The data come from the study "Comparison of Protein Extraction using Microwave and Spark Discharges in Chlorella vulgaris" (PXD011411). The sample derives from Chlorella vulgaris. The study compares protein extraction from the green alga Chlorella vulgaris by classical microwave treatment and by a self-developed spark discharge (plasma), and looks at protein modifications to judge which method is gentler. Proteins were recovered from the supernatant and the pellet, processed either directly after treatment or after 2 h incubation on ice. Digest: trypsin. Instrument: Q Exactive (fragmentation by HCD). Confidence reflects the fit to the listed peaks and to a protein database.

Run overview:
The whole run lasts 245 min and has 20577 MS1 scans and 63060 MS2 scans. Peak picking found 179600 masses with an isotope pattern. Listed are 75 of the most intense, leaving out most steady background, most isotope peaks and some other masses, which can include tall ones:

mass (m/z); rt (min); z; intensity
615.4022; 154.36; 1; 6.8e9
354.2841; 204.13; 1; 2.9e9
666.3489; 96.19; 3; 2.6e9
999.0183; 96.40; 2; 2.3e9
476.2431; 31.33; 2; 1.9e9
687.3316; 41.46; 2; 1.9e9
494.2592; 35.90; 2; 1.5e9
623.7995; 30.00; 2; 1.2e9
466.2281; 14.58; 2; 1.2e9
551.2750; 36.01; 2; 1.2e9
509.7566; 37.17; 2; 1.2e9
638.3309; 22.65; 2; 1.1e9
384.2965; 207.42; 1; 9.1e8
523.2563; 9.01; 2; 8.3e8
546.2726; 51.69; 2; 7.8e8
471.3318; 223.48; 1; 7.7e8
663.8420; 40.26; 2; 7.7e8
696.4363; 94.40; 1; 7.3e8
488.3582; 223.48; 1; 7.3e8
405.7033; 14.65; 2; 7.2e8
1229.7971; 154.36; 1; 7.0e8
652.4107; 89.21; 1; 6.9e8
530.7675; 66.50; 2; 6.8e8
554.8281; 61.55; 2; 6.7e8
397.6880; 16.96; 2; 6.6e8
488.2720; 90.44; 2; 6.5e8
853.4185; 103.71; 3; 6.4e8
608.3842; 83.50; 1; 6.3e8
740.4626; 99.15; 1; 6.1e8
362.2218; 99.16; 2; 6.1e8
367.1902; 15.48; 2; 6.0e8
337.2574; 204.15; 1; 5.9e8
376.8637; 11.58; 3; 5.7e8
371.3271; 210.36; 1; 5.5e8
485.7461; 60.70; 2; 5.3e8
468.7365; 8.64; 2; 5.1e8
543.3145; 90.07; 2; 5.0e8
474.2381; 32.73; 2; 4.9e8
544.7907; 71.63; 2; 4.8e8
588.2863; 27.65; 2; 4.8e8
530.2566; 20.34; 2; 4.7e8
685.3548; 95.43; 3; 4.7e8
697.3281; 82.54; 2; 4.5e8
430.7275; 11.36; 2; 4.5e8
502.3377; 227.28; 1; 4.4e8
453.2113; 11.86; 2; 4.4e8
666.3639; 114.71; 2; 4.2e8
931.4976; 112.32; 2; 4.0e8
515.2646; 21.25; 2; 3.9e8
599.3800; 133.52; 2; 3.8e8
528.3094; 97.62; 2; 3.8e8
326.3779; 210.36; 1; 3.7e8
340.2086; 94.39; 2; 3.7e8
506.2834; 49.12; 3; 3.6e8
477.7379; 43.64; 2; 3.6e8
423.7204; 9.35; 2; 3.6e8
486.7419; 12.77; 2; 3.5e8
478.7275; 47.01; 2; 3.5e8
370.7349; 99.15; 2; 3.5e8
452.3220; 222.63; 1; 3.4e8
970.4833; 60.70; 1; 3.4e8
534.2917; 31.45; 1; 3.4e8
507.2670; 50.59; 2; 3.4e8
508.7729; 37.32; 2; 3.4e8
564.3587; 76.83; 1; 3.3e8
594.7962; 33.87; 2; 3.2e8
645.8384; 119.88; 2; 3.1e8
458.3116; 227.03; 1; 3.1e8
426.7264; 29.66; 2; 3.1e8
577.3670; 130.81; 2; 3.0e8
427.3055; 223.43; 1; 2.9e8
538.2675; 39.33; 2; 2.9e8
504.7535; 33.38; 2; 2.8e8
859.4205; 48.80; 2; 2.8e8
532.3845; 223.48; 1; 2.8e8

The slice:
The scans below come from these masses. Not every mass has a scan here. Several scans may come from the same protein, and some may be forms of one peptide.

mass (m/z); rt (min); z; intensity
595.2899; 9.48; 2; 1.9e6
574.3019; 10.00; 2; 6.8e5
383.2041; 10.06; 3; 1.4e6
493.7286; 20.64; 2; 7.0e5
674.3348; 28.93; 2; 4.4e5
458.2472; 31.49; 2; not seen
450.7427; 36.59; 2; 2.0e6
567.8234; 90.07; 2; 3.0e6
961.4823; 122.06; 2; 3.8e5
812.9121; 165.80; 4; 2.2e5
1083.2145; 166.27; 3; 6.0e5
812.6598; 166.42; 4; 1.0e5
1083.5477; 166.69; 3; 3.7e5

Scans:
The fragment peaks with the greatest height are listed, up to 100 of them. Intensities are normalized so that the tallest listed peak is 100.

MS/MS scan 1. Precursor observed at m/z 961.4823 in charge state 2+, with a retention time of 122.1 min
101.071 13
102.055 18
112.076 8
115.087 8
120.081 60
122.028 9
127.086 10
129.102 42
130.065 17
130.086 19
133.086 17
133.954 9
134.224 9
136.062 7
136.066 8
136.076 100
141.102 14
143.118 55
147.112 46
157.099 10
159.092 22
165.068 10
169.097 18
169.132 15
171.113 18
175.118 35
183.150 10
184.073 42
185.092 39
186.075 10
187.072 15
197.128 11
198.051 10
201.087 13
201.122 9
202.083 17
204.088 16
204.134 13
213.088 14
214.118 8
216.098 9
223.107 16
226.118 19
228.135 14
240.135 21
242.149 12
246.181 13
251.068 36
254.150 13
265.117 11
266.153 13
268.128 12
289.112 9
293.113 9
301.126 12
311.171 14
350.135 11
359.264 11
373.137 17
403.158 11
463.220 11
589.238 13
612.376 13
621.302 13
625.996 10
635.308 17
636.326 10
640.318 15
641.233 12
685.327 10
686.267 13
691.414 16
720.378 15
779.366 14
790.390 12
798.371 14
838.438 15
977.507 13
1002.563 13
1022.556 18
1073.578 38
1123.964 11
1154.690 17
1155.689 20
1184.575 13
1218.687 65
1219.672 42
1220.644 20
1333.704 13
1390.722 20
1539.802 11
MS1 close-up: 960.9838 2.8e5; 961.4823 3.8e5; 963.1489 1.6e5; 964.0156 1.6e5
Matched peaks: [(1218.687, "y12+"), (120.081, "immonium F"), (147.112, "y1+"), (129.102, "y1-H2O+"), (184.073, "b2-H2O+"), (159.092, "immonium W"), (1155.689, "y12-CH4SO+ isotope"), (130.086, "y1-NH3+"), (1022.556, "y10+"), (1154.690, "y12-CH4SO+"), (202.083, "b2+"), (691.414, "y7+"), (838.438, "y8+"), (589.238, "b5+"), (246.181, "y2+"), (1333.704, "y13+"), (359.264, "y3+"), (403.158, "b4+"), (289.112, "b3+")]
Ranking:
1) SNSNWN(deam)PVALM(ox)GGFALVK (confidence 70%)
2) SNSNWNPVALM(ox)GGFALVK as its M+1 isotope (confidence 20%)
The 1 Da shift has two readings: isotope or deamidation.
From: ATP synthase epsilon chain, chloroplastic (atpE, P32979)

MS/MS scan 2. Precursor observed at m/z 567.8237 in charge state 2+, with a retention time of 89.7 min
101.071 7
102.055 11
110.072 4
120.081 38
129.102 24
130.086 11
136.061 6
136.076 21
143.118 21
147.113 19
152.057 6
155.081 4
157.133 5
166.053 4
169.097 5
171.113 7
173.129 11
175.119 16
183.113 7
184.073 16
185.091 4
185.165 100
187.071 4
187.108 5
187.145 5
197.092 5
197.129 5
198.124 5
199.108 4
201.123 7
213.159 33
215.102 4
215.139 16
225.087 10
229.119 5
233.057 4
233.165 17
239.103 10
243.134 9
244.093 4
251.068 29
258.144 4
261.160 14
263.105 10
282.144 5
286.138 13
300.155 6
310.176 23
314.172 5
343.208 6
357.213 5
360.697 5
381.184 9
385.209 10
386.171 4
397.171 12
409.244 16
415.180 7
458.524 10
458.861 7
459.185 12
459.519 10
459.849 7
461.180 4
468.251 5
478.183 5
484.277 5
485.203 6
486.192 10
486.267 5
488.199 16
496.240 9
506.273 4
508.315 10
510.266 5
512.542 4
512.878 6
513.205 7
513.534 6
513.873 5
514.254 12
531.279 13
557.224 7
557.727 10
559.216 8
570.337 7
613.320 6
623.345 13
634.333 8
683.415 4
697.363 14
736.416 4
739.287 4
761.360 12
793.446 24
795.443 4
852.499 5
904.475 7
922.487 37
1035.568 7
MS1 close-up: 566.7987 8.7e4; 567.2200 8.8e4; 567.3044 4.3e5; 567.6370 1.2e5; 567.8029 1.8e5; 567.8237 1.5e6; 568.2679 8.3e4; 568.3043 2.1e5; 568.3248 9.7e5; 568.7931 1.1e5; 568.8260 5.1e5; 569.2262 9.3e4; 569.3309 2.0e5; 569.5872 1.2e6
Matched peaks: [(185.165, "a2+"), (922.487, "y8+"), (213.159, "b2+"), (129.102, "y1-H2O+"), (793.446, "y7+"), (310.176, "y2+"), (136.076, "immonium Y"), (147.113, "y1+"), (409.244, "y3+"), (623.345, "y5+"), (286.138, "int GLD"), (102.055, "immonium E"), (130.086, "y1-NH3+"), (385.209, "int GLDV"), (508.315, "y4+"), (1035.568, "y9+"), (904.475, "y8-H2O+"), (415.180, "int EGLD"), (300.155, "int LEG"), (282.144, "int LEG-H2O"), (314.172, "int DVV"), (736.416, "y6+")]
Ranking:
1) VLEGLDVVYK (confidence 99%)
From: Peptidyl-prolyl cis-trans isomerase (D9Q98_008189, A0A9D4TGA7)

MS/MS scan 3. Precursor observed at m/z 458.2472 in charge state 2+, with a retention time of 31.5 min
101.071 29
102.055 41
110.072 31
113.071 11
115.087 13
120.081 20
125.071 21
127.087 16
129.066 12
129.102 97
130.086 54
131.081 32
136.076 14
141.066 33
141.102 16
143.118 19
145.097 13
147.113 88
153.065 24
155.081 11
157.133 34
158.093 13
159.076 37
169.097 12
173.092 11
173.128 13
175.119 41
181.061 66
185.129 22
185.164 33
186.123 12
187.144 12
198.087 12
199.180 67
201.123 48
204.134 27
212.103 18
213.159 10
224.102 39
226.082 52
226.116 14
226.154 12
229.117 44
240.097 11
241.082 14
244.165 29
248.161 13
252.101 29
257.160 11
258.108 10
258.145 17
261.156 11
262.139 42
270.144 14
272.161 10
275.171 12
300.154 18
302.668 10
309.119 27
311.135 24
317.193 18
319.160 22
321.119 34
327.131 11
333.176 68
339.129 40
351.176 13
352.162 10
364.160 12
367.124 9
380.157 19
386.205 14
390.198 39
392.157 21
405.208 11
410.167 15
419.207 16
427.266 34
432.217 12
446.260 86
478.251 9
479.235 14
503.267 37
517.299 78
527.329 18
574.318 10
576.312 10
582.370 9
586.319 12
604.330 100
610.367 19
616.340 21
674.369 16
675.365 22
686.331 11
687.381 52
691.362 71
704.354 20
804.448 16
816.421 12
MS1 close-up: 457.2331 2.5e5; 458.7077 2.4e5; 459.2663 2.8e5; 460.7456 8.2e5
Matched peaks: [(687.381, "y7+"), (201.123, "a2+"), (229.117, "b2+"), (175.119, "y1+"), (102.055, "immonium E"), (616.340, "y6+"), (317.193, "y3+"), (300.154, "b3+"), (158.093, "y1-NH3+"), (432.217, "y4+"), (816.421, "y8+"), (272.161, "a3+")]
Ranking:
1) VEALADAAR (confidence 90%)
From: Large ribosomal subunit protein uL18c (D9Q98_006746, A0A9D4YVD4)

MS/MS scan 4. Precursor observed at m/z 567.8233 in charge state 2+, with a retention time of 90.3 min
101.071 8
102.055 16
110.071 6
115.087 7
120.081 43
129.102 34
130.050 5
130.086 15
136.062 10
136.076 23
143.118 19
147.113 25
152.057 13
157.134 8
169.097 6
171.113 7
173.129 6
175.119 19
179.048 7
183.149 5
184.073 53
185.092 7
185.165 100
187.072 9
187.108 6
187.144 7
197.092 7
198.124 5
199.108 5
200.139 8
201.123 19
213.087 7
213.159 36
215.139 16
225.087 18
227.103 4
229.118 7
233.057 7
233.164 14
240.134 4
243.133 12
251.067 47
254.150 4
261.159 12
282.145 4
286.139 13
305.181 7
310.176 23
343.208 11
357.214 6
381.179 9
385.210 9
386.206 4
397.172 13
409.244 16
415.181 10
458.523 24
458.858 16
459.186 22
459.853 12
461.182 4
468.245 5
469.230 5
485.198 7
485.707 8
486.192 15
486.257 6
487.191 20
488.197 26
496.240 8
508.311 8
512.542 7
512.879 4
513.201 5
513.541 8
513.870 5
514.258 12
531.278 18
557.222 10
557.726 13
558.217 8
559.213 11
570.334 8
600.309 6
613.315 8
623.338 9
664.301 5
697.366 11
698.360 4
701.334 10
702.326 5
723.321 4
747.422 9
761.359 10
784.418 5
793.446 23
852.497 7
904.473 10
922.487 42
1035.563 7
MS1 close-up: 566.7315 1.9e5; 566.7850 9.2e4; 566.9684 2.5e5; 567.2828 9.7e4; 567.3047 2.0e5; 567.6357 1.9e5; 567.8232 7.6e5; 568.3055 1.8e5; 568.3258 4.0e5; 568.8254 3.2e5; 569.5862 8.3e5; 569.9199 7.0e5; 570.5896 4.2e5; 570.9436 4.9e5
Same precursor as scan 2. Shared peaks include scan 2's y1+, y2+, y3+, y4+, y5+, y7+, y8+ and y9+.
Matched peaks: [(185.165, "a2+"), (922.487, "y8+"), (213.159, "b2+"), (129.102, "y1-H2O+"), (147.113, "y1+"), (793.446, "y7+"), (136.076, "immonium Y"), (310.176, "y2+"), (409.244, "y3+"), (102.055, "immonium E"), (130.086, "y1-NH3+"), (286.139, "int GLD"), (415.181, "int EGLD"), (904.473, "y8-H2O+"), (385.210, "int GLDV"), (623.338, "y5+"), (508.311, "y4+"), (1035.563, "y9+")]
Ranking:
1) VLEGLDVVYK (confidence 99%)
From: Peptidyl-prolyl cis-trans isomerase (D9Q98_008189, A0A9D4TGA7)

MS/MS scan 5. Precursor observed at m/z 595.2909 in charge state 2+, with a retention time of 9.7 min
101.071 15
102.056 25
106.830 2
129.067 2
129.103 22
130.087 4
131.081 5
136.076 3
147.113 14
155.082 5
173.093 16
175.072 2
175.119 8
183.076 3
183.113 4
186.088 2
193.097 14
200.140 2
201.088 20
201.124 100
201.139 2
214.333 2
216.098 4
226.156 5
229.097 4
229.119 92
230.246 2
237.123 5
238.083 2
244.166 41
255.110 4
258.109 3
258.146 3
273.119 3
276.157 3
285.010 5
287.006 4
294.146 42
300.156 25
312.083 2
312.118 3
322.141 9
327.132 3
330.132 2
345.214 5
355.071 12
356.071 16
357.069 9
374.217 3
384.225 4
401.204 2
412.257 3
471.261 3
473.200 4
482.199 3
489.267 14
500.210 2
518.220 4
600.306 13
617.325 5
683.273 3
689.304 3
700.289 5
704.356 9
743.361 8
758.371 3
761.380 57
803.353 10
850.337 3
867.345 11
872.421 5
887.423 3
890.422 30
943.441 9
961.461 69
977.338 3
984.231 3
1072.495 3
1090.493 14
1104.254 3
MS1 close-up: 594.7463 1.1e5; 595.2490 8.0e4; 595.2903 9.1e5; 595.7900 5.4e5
Matched peaks: [(201.124, "a2+"), (229.119, "b2+"), (961.461, "y10+"), (761.380, "y8+"), (244.166, "y2+"), (890.422, "y9+"), (102.056, "immonium E"), (300.156, "b3+"), (129.103, "y1-H2O+"), (201.088, "int EA"), (173.093, "int EA-CO"), (101.071, "immonium Q"), (147.113, "y1+"), (1090.493, "y11+"), (489.267, "y5+"), (600.306, "y6-NH3+"), (943.441, "y10-H2O+"), (704.356, "y7+"), (226.156, "y2-H2O+"), (345.214, "y3+"), (617.325, "y6+"), (384.225, "y4-H2O+"), (130.087, "y1-NH3+"), (255.110, "int GSQ-H2O"), (216.098, "int SQ"), (183.076, "int EA-H2O"), (1072.495, "y11-H2O+"), (312.118, "int EAE-H2O"), (258.109, "int AEG"), (273.119, "int GSQ"), (471.261, "y5-H2O+"), (330.132, "int EAE")]
Ranking:
1) VEAEGSQSGTPK (confidence 99%)
From: Peptidyl-prolyl cis-trans isomerase (D9Q98_008189, A0A9D4TGA7)

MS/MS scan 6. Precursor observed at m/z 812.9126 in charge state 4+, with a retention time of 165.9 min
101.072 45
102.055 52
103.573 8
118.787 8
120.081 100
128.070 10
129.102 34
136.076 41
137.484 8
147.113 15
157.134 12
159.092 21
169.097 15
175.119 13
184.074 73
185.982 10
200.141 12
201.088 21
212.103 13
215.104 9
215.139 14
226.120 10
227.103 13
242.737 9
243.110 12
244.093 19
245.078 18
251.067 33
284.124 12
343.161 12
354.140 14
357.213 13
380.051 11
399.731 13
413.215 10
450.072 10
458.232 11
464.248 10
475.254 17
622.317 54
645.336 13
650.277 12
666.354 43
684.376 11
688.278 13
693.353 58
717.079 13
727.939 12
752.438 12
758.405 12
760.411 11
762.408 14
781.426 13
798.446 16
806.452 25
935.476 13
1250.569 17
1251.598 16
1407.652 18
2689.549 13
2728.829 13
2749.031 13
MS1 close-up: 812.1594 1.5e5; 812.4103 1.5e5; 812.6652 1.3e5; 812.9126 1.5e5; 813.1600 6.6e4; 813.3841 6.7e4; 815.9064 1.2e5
Matched peaks: [(120.081, "immonium F"), (693.353, "y6+"), (622.317, "y5+"), (102.055, "immonium E"), (101.072, "a1+"), (666.354, "b6-H2O+"), (129.102, "y1-H2O+"), (806.452, "y7+"), (1250.569, "y11+"), (475.254, "y4+"), (147.113, "y1+"), (354.140, "b3-NH3+"), (935.476, "y8+"), (200.141, "y2-H2O+"), (243.110, "b2+"), (343.161, "int VNE"), (458.232, "y4-NH3+"), (684.376, "b6+")]
Ranking:
1) QNQVTILVNEAESAQTIGVDEAEIAFQEAK as its M+3 isotope (confidence 85%)
From: ATP synthase epsilon chain, chloroplastic (atpE, P32979)

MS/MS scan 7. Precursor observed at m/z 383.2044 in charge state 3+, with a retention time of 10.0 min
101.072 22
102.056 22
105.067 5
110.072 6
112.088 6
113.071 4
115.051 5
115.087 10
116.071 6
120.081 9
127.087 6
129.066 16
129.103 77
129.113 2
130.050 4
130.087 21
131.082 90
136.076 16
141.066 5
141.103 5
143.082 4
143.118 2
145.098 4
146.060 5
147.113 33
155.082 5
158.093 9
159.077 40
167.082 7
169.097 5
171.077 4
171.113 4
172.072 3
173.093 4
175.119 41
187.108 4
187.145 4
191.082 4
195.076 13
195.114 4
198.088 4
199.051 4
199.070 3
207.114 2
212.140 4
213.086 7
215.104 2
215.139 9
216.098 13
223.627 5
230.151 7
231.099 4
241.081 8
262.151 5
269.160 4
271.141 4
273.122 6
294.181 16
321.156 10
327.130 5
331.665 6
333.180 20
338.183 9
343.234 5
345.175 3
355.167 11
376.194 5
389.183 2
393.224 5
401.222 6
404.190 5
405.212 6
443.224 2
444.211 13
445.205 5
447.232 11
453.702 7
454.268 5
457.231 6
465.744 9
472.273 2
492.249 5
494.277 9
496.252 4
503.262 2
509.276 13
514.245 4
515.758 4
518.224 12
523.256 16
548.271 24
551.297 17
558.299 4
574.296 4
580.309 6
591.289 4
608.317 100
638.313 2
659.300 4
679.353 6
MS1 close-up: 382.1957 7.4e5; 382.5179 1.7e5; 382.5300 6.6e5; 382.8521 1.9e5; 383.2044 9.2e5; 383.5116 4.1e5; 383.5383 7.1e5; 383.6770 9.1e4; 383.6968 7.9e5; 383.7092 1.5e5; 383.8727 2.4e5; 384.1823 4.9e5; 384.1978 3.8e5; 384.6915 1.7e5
Matched peaks: [(129.103, "y1-H2O+"), (147.113, "y1+"), (548.271, "y5+"), (101.072, "immonium Q"), (102.056, "immonium E"), (130.087, "y1-NH3+"), (333.180, "y3+"), (444.211, "y4-NH3+"), (230.151, "b2+"), (343.234, "b3+"), (492.249, "b9-H2O++"), (454.268, "b4-H2O+"), (212.140, "b2-H2O+"), (659.300, "y6-NH3+"), (443.224, "y4-H2O+"), (472.273, "b4+")]
Ranking:
1) TKLEQSQGEK (confidence 90%)
From: ATP synthase epsilon chain, chloroplastic (atpE, P32979)
Further peaks fit a co-eluting peptide: SAGGGVYR [z=2] - b2+ 159.077, y1+ 175.119, b3+ 216.098, b4+ 273.122, y2+ 338.183, y4+ 494.277, y5+ 551.297, y6+ 608.317, y7+ 679.353

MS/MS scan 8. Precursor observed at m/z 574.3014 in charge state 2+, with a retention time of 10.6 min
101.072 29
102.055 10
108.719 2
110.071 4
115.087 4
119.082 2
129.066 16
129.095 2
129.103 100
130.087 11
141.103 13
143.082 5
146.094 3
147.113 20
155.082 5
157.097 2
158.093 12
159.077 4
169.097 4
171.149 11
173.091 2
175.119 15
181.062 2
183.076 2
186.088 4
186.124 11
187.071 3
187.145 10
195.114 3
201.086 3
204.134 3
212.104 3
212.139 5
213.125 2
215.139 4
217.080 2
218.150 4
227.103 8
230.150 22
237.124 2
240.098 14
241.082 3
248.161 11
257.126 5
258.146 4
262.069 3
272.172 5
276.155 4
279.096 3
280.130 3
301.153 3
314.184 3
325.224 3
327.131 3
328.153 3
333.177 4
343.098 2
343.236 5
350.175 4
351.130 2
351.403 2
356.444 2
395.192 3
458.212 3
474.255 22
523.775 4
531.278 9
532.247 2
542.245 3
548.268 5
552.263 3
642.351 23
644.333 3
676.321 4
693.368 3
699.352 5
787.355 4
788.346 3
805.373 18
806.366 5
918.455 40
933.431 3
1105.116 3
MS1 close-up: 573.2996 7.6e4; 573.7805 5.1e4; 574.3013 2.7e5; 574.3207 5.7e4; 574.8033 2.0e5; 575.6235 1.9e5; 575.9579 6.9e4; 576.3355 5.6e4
The same neutral mass as scan 7, in a different charge state. Recurring here: that scan's b2+, b3+, y1+, y3+ and y5+.
Matched peaks: [(129.103, "y1-H2O+"), (918.455, "y8+"), (101.072, "immonium Q"), (230.150, "b2+"), (147.113, "y1+"), (805.373, "y7+"), (130.087, "y1-NH3+"), (102.055, "immonium E"), (343.236, "b3+"), (548.268, "y5+"), (212.139, "b2-H2O+"), (523.775, "y9++"), (276.155, "y2+"), (676.321, "y6+"), (258.146, "y2-H2O+"), (333.177, "y3+"), (787.355, "y7-H2O+"), (325.224, "b3-H2O+"), (788.346, "y7-NH3+"), (213.125, "b2-NH3+")]
Ranking:
1) TKLEQSQGEK (confidence 99%)
From: ATP synthase epsilon chain, chloroplastic (atpE, P32979)

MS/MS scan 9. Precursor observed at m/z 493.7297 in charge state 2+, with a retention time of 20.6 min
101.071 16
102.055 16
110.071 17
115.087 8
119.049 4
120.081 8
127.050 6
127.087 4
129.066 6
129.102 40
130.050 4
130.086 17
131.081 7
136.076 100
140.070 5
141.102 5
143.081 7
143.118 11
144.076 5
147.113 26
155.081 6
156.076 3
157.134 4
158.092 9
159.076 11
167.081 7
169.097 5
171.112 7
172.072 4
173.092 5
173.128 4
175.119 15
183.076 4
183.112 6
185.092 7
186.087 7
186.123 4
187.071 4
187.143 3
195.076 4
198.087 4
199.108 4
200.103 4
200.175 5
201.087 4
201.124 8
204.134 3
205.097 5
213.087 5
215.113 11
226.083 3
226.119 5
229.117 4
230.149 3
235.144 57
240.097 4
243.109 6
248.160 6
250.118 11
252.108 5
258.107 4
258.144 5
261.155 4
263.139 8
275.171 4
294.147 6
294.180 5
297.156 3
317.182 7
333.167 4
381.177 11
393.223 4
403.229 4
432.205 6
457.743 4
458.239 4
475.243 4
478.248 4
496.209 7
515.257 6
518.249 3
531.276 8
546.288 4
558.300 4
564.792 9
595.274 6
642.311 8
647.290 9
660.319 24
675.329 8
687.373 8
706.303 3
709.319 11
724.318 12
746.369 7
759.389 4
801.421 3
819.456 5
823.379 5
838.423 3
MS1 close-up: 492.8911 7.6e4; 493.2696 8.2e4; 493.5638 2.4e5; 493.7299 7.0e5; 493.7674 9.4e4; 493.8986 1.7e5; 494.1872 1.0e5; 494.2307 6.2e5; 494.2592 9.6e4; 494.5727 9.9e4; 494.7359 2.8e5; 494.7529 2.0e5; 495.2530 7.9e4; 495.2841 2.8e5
Matched peaks: [(136.076, "immonium Y"), (235.144, "a2+"), (129.102, "y1-H2O+"), (147.113, "y1+"), (660.319, "y6-CH4SO+"), (130.086, "y1-NH3+"), (102.055, "immonium E"), (724.318, "y6+"), (381.177, "y3+"), (263.139, "b2+"), (531.276, "y5-CH4SO+"), (317.182, "y3-CH4SO+"), (496.209, "y4+"), (432.205, "y4-CH4SO+"), (595.274, "y5+"), (294.147, "y2+"), (823.379, "y7+"), (759.389, "y7-CH4SO+"), (230.149, "y2-CH4SO+"), (706.303, "y6-H2O+")]
Ranking:
1) YVEVDSM(ox)K (confidence 99%)
From: 3-isopropylmalate dehydratase (D9Q98_000419, A0A9D4TY39)

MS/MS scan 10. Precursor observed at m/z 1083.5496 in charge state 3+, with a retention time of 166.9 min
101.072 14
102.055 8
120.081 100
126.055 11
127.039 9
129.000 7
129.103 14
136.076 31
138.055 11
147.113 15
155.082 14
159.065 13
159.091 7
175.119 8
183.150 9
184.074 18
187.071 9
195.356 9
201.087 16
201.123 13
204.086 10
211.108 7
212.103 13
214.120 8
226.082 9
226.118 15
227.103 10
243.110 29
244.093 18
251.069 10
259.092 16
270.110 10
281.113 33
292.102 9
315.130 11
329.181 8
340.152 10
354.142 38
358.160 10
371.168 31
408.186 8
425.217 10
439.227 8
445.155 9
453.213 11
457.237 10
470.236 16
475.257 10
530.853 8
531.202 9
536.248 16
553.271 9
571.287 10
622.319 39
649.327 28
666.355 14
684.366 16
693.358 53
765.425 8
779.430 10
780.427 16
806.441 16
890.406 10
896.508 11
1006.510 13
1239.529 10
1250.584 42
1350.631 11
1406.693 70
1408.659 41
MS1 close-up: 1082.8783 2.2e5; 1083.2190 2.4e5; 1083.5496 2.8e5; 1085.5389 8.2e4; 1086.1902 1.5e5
Matched peaks: [(120.081, "immonium F"), (1406.693, "y13+"), (693.358, "y6+"), (1250.584, "y11+"), (622.319, "y5+"), (354.142, "b3-NH3+"), (371.168, "b3+"), (243.110, "b2+"), (244.093, "int NE"), (780.427, "b7-NH3+"), (806.441, "y7+"), (470.236, "b4+"), (684.366, "b6+"), (201.087, "int EA"), (147.113, "y1+"), (129.103, "y1-H2O+"), (101.072, "a1+"), (666.355, "b6-H2O+"), (201.123, "y2-NH3+"), (1006.510, "y9+"), (315.130, "int NEA"), (453.213, "b4-NH3+"), (896.508, "b8+"), (457.237, "y4-H2O+"), (571.287, "b5+"), (475.257, "y4+"), (779.430, "b7-H2O+"), (553.271, "b5-H2O+"), (226.082, "b2-NH3+"), (445.155, "int DEAE"), (329.181, "y3-H2O+"), (214.120, "int VN"), (102.055, "immonium E")]
Ranking:
1) QNQVTILVNEAESAQTIGVDEAEIAFQEAK as its M+3 isotope (confidence 85%)
From: ATP synthase epsilon chain, chloroplastic (atpE, P32979)

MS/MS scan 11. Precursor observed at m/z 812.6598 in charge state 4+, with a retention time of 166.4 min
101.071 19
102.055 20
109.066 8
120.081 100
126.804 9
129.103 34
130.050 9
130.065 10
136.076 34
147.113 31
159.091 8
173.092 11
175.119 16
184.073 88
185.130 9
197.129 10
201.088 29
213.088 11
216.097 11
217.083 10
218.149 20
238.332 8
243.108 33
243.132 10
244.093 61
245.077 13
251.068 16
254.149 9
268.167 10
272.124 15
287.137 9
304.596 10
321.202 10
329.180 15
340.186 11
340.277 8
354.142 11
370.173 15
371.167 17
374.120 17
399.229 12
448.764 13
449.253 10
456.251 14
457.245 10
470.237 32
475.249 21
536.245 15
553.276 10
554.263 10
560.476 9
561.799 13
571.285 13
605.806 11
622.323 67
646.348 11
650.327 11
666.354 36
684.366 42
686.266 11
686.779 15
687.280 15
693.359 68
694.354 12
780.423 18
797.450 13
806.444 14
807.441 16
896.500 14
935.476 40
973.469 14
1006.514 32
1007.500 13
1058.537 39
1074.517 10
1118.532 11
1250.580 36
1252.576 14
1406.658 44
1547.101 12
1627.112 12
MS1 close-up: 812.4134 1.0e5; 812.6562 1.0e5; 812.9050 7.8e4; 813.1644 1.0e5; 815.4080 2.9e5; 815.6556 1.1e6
Matched peaks: [(120.081, "immonium F"), (693.359, "y6+"), (622.323, "y5+"), (244.093, "int NE"), (1406.658, "y13+"), (684.366, "b6+"), (935.476, "y8+"), (666.354, "b6-H2O+"), (1250.580, "y11+"), (129.103, "y1-H2O+"), (243.108, "b2+"), (470.237, "b4+"), (1006.514, "y9+"), (147.113, "y1+"), (201.088, "int EA"), (475.249, "y4+"), (102.055, "immonium E"), (218.149, "y2+"), (101.071, "a1+"), (780.423, "b7-NH3+"), (371.167, "b3+"), (807.441, "y7+ isotope"), (272.124, "int GVD"), (329.180, "y3-H2O+"), (806.444, "y7+"), (797.450, "b7+"), (571.285, "b5+"), (245.077, "int DE"), (354.142, "b3-NH3+"), (216.097, "int NE-CO"), (1118.532, "y21++"), (173.092, "int EA-CO"), (553.276, "b5-H2O+"), (217.083, "int ES"), (554.263, "b5-NH3+"), (243.132, "int EI"), (457.245, "y4-H2O+"), (287.137, "int SAQ"), (185.130, "int IA")]
Ranking:
1) QNQVTILVNEAESAQTIGVDEAEIAFQEAK as its M+2 isotope (confidence 90%)
2) QNQVTILVN(deam)EAESAQTIGVDEAEIAFQEAK as its M+1 isotope (confidence 5%)
The 1 Da shift has two readings: isotope or deamidation.
From: ATP synthase epsilon chain, chloroplastic (atpE, P32979)

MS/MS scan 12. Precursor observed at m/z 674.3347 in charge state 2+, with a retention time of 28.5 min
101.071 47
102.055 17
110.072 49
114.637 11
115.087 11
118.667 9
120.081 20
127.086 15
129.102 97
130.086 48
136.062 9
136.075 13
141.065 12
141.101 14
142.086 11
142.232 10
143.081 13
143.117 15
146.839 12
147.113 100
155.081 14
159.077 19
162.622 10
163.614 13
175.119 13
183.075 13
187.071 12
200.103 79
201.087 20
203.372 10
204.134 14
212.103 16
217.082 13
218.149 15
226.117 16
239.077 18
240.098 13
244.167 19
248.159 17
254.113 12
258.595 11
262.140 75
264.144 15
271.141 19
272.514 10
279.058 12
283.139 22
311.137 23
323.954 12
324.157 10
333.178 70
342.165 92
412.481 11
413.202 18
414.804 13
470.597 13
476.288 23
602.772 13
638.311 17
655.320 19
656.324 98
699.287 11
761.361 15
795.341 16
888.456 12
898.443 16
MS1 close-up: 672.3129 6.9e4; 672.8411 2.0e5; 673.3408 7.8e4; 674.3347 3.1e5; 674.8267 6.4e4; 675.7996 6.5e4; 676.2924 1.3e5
Matched peaks: no ion series assigned
Ranking: unidentified

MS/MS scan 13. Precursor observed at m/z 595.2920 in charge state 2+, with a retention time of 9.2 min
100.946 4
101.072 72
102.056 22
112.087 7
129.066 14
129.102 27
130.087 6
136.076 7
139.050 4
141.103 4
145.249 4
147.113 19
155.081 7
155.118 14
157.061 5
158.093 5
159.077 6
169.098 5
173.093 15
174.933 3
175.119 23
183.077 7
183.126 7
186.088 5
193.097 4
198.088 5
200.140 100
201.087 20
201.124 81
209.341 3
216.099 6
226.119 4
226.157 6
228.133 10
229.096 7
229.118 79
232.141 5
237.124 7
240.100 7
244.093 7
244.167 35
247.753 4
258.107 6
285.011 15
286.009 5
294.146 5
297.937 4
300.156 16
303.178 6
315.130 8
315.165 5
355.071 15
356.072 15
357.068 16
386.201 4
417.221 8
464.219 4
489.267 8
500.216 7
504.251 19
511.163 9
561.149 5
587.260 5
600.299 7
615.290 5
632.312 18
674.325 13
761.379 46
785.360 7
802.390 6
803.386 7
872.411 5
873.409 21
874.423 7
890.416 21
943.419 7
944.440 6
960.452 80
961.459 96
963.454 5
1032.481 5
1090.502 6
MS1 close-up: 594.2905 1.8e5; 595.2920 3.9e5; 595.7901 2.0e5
Same precursor as scan 5. Recurring here: that scan's b3+, y1+, y2+, y5+, y8+, y9+, y10+ and y11+.
Matched peaks: [(961.459, "y10+"), (201.124, "a2+"), (229.118, "b2+"), (101.072, "immonium Q"), (761.379, "y8+"), (244.167, "y2+"), (129.102, "y1-H2O+"), (102.056, "immonium E"), (890.416, "y9+"), (147.113, "y1+"), (300.156, "b3+"), (489.267, "y5+"), (600.299, "y6-NH3+"), (240.100, "int AEG-H2O"), (130.087, "y1-NH3+"), (258.107, "int AEG"), (226.157, "y2-H2O+"), (944.440, "y10-NH3+"), (1090.502, "y11+"), (872.411, "y9-H2O+")]
Ranking:
1) VEAEGSQSGTPK (confidence 90%)
From: Peptidyl-prolyl cis-trans isomerase (D9Q98_008189, A0A9D4TGA7)

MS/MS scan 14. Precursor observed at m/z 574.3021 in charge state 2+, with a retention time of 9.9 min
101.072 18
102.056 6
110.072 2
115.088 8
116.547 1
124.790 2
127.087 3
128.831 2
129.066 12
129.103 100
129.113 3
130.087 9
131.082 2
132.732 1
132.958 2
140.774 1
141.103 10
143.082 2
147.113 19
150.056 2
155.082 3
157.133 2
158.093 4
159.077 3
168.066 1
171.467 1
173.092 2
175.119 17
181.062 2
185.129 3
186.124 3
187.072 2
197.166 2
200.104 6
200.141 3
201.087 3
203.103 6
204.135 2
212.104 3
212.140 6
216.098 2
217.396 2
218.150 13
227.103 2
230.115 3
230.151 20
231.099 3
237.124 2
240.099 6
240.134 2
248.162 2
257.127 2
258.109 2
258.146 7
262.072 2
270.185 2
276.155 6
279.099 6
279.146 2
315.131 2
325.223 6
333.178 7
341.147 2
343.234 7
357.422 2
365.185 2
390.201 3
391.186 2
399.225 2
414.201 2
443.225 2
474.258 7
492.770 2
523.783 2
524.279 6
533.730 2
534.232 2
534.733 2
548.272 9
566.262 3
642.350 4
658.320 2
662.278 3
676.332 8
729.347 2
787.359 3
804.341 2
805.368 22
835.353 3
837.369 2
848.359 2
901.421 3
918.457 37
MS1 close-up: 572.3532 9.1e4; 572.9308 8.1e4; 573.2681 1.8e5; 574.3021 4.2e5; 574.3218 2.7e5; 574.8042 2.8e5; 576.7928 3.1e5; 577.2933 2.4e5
Same precursor as scan 8. Shared peaks include scan 8's y1+, y2+, y3+, y5+, y6+, y7+, y8+ and y9++.
Matched peaks: [(129.103, "y1-H2O+"), (918.457, "y8+"), (805.368, "y7+"), (230.151, "b2+"), (147.113, "y1+"), (101.072, "immonium Q"), (548.272, "y5+"), (130.087, "y1-NH3+"), (676.332, "y6+"), (343.234, "b3+"), (333.178, "y3+"), (258.146, "y2-H2O+"), (212.140, "b2-H2O+"), (276.155, "y2+"), (325.223, "b3-H2O+"), (102.056, "immonium E"), (787.359, "y7-H2O+"), (901.421, "y8-NH3+"), (523.783, "y9++"), (658.320, "y6-H2O+"), (315.131, "int QGE"), (443.225, "y4-H2O+")]
Ranking:
1) TKLEQSQGEK (confidence 99%)
From: ATP synthase epsilon chain, chloroplastic (atpE, P32979)

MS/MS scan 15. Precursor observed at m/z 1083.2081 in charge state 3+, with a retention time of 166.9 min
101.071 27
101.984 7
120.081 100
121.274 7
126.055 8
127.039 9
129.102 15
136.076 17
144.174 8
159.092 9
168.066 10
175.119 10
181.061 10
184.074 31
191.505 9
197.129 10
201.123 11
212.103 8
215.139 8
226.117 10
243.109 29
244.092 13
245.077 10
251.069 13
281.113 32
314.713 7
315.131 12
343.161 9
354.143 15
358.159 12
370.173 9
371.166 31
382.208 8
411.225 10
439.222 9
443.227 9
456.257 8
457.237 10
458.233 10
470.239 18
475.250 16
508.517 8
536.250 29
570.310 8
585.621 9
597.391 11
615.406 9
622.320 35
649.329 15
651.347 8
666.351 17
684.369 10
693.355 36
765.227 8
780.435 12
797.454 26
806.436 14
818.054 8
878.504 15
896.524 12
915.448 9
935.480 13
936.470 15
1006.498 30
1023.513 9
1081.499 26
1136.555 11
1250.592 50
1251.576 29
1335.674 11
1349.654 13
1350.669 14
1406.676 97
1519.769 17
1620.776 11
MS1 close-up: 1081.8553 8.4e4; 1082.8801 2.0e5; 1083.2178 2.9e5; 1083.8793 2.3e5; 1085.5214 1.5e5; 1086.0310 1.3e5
Matched peaks: [(120.081, "immonium F"), (1406.676, "y13+"), (1250.592, "y11+"), (693.355, "y6+"), (622.320, "y5+"), (371.166, "b3+"), (243.109, "b2+"), (101.071, "a1+"), (797.454, "b7+"), (470.239, "b4+"), (1519.769, "y14+"), (666.351, "b6-H2O+"), (475.250, "y4+"), (129.102, "y1-H2O+"), (878.504, "b8-H2O+"), (354.143, "b3-NH3+"), (806.436, "y7+"), (244.092, "int NE"), (935.480, "y8+"), (1349.654, "y12+"), (896.524, "b8+"), (315.131, "int NEA"), (780.435, "b7-NH3+"), (201.123, "y2-NH3+"), (245.077, "int DE"), (684.369, "b6+"), (197.129, "int TI-H2O"), (458.233, "y4-NH3+"), (457.237, "y4-H2O+"), (343.161, "int VNE"), (443.227, "int NQVT"), (215.139, "int TI")]
Ranking:
1) QNQVTILVNEAESAQTIGVDEAEIAFQEAK as its M+2 isotope (confidence 55%)
2) QNQVTILVN(deam)EAESAQTIGVDEAEIAFQEAK as its M+1 isotope (confidence 25%)
3) QNQVTILVNEAESAQ(deam)TIGVDEAEIAFQEAK as its M+1 isotope (confidence 15%)
The 1 Da shift has two readings: isotope or deamidation.
From: ATP synthase epsilon chain, chloroplastic (atpE, P32979)

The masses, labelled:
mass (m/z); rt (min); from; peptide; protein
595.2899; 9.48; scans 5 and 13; VEAEGSQSGTPK; Peptidyl-prolyl cis-trans isomerase (A0A9D4TGA7)
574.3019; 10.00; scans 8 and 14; TKLEQSQGEK; atpE
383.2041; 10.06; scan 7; TKLEQSQGEK; atpE
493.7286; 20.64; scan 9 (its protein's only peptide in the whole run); YVEVDSM(ox)K; 3-isopropylmalate dehydratase (A0A9D4TY39) (rests on one peptide)
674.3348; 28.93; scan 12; unknown; -
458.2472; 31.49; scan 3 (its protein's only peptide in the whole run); VEALADAAR; Large ribosomal subunit protein uL18c (A0A9D4YVD4) (rests on one peptide)
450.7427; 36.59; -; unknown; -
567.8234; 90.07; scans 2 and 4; VLEGLDVVYK; Peptidyl-prolyl cis-trans isomerase (A0A9D4TGA7)
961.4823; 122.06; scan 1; SNSNWN(deam)PVALM(ox)GGFALVK (uncertain); atpE
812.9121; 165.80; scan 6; QNQVTILVNEAESAQTIGVDEAEIAFQEAK as its M+3 isotope; atpE
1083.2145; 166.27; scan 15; QNQVTILVNEAESAQTIGVDEAEIAFQEAK as its M+2 isotope (uncertain); atpE
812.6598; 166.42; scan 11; QNQVTILVNEAESAQTIGVDEAEIAFQEAK as its M+2 isotope; atpE
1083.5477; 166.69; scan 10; QNQVTILVNEAESAQTIGVDEAEIAFQEAK as its M+3 isotope; atpE

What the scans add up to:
- Scans 1, 6, 7, 8, 10, 11, 14 and 15: 3 peptides of ATP synthase epsilon chain, chloroplastic (atpE, P32979). These scans cover residues 53-110 of its 134 residues.
- Scans 2, 4, 5 and 13: 2 peptides of Peptidyl-prolyl cis-trans isomerase (D9Q98_008189, A0A9D4TGA7). These scans cover residues 163-184 of its 206 residues.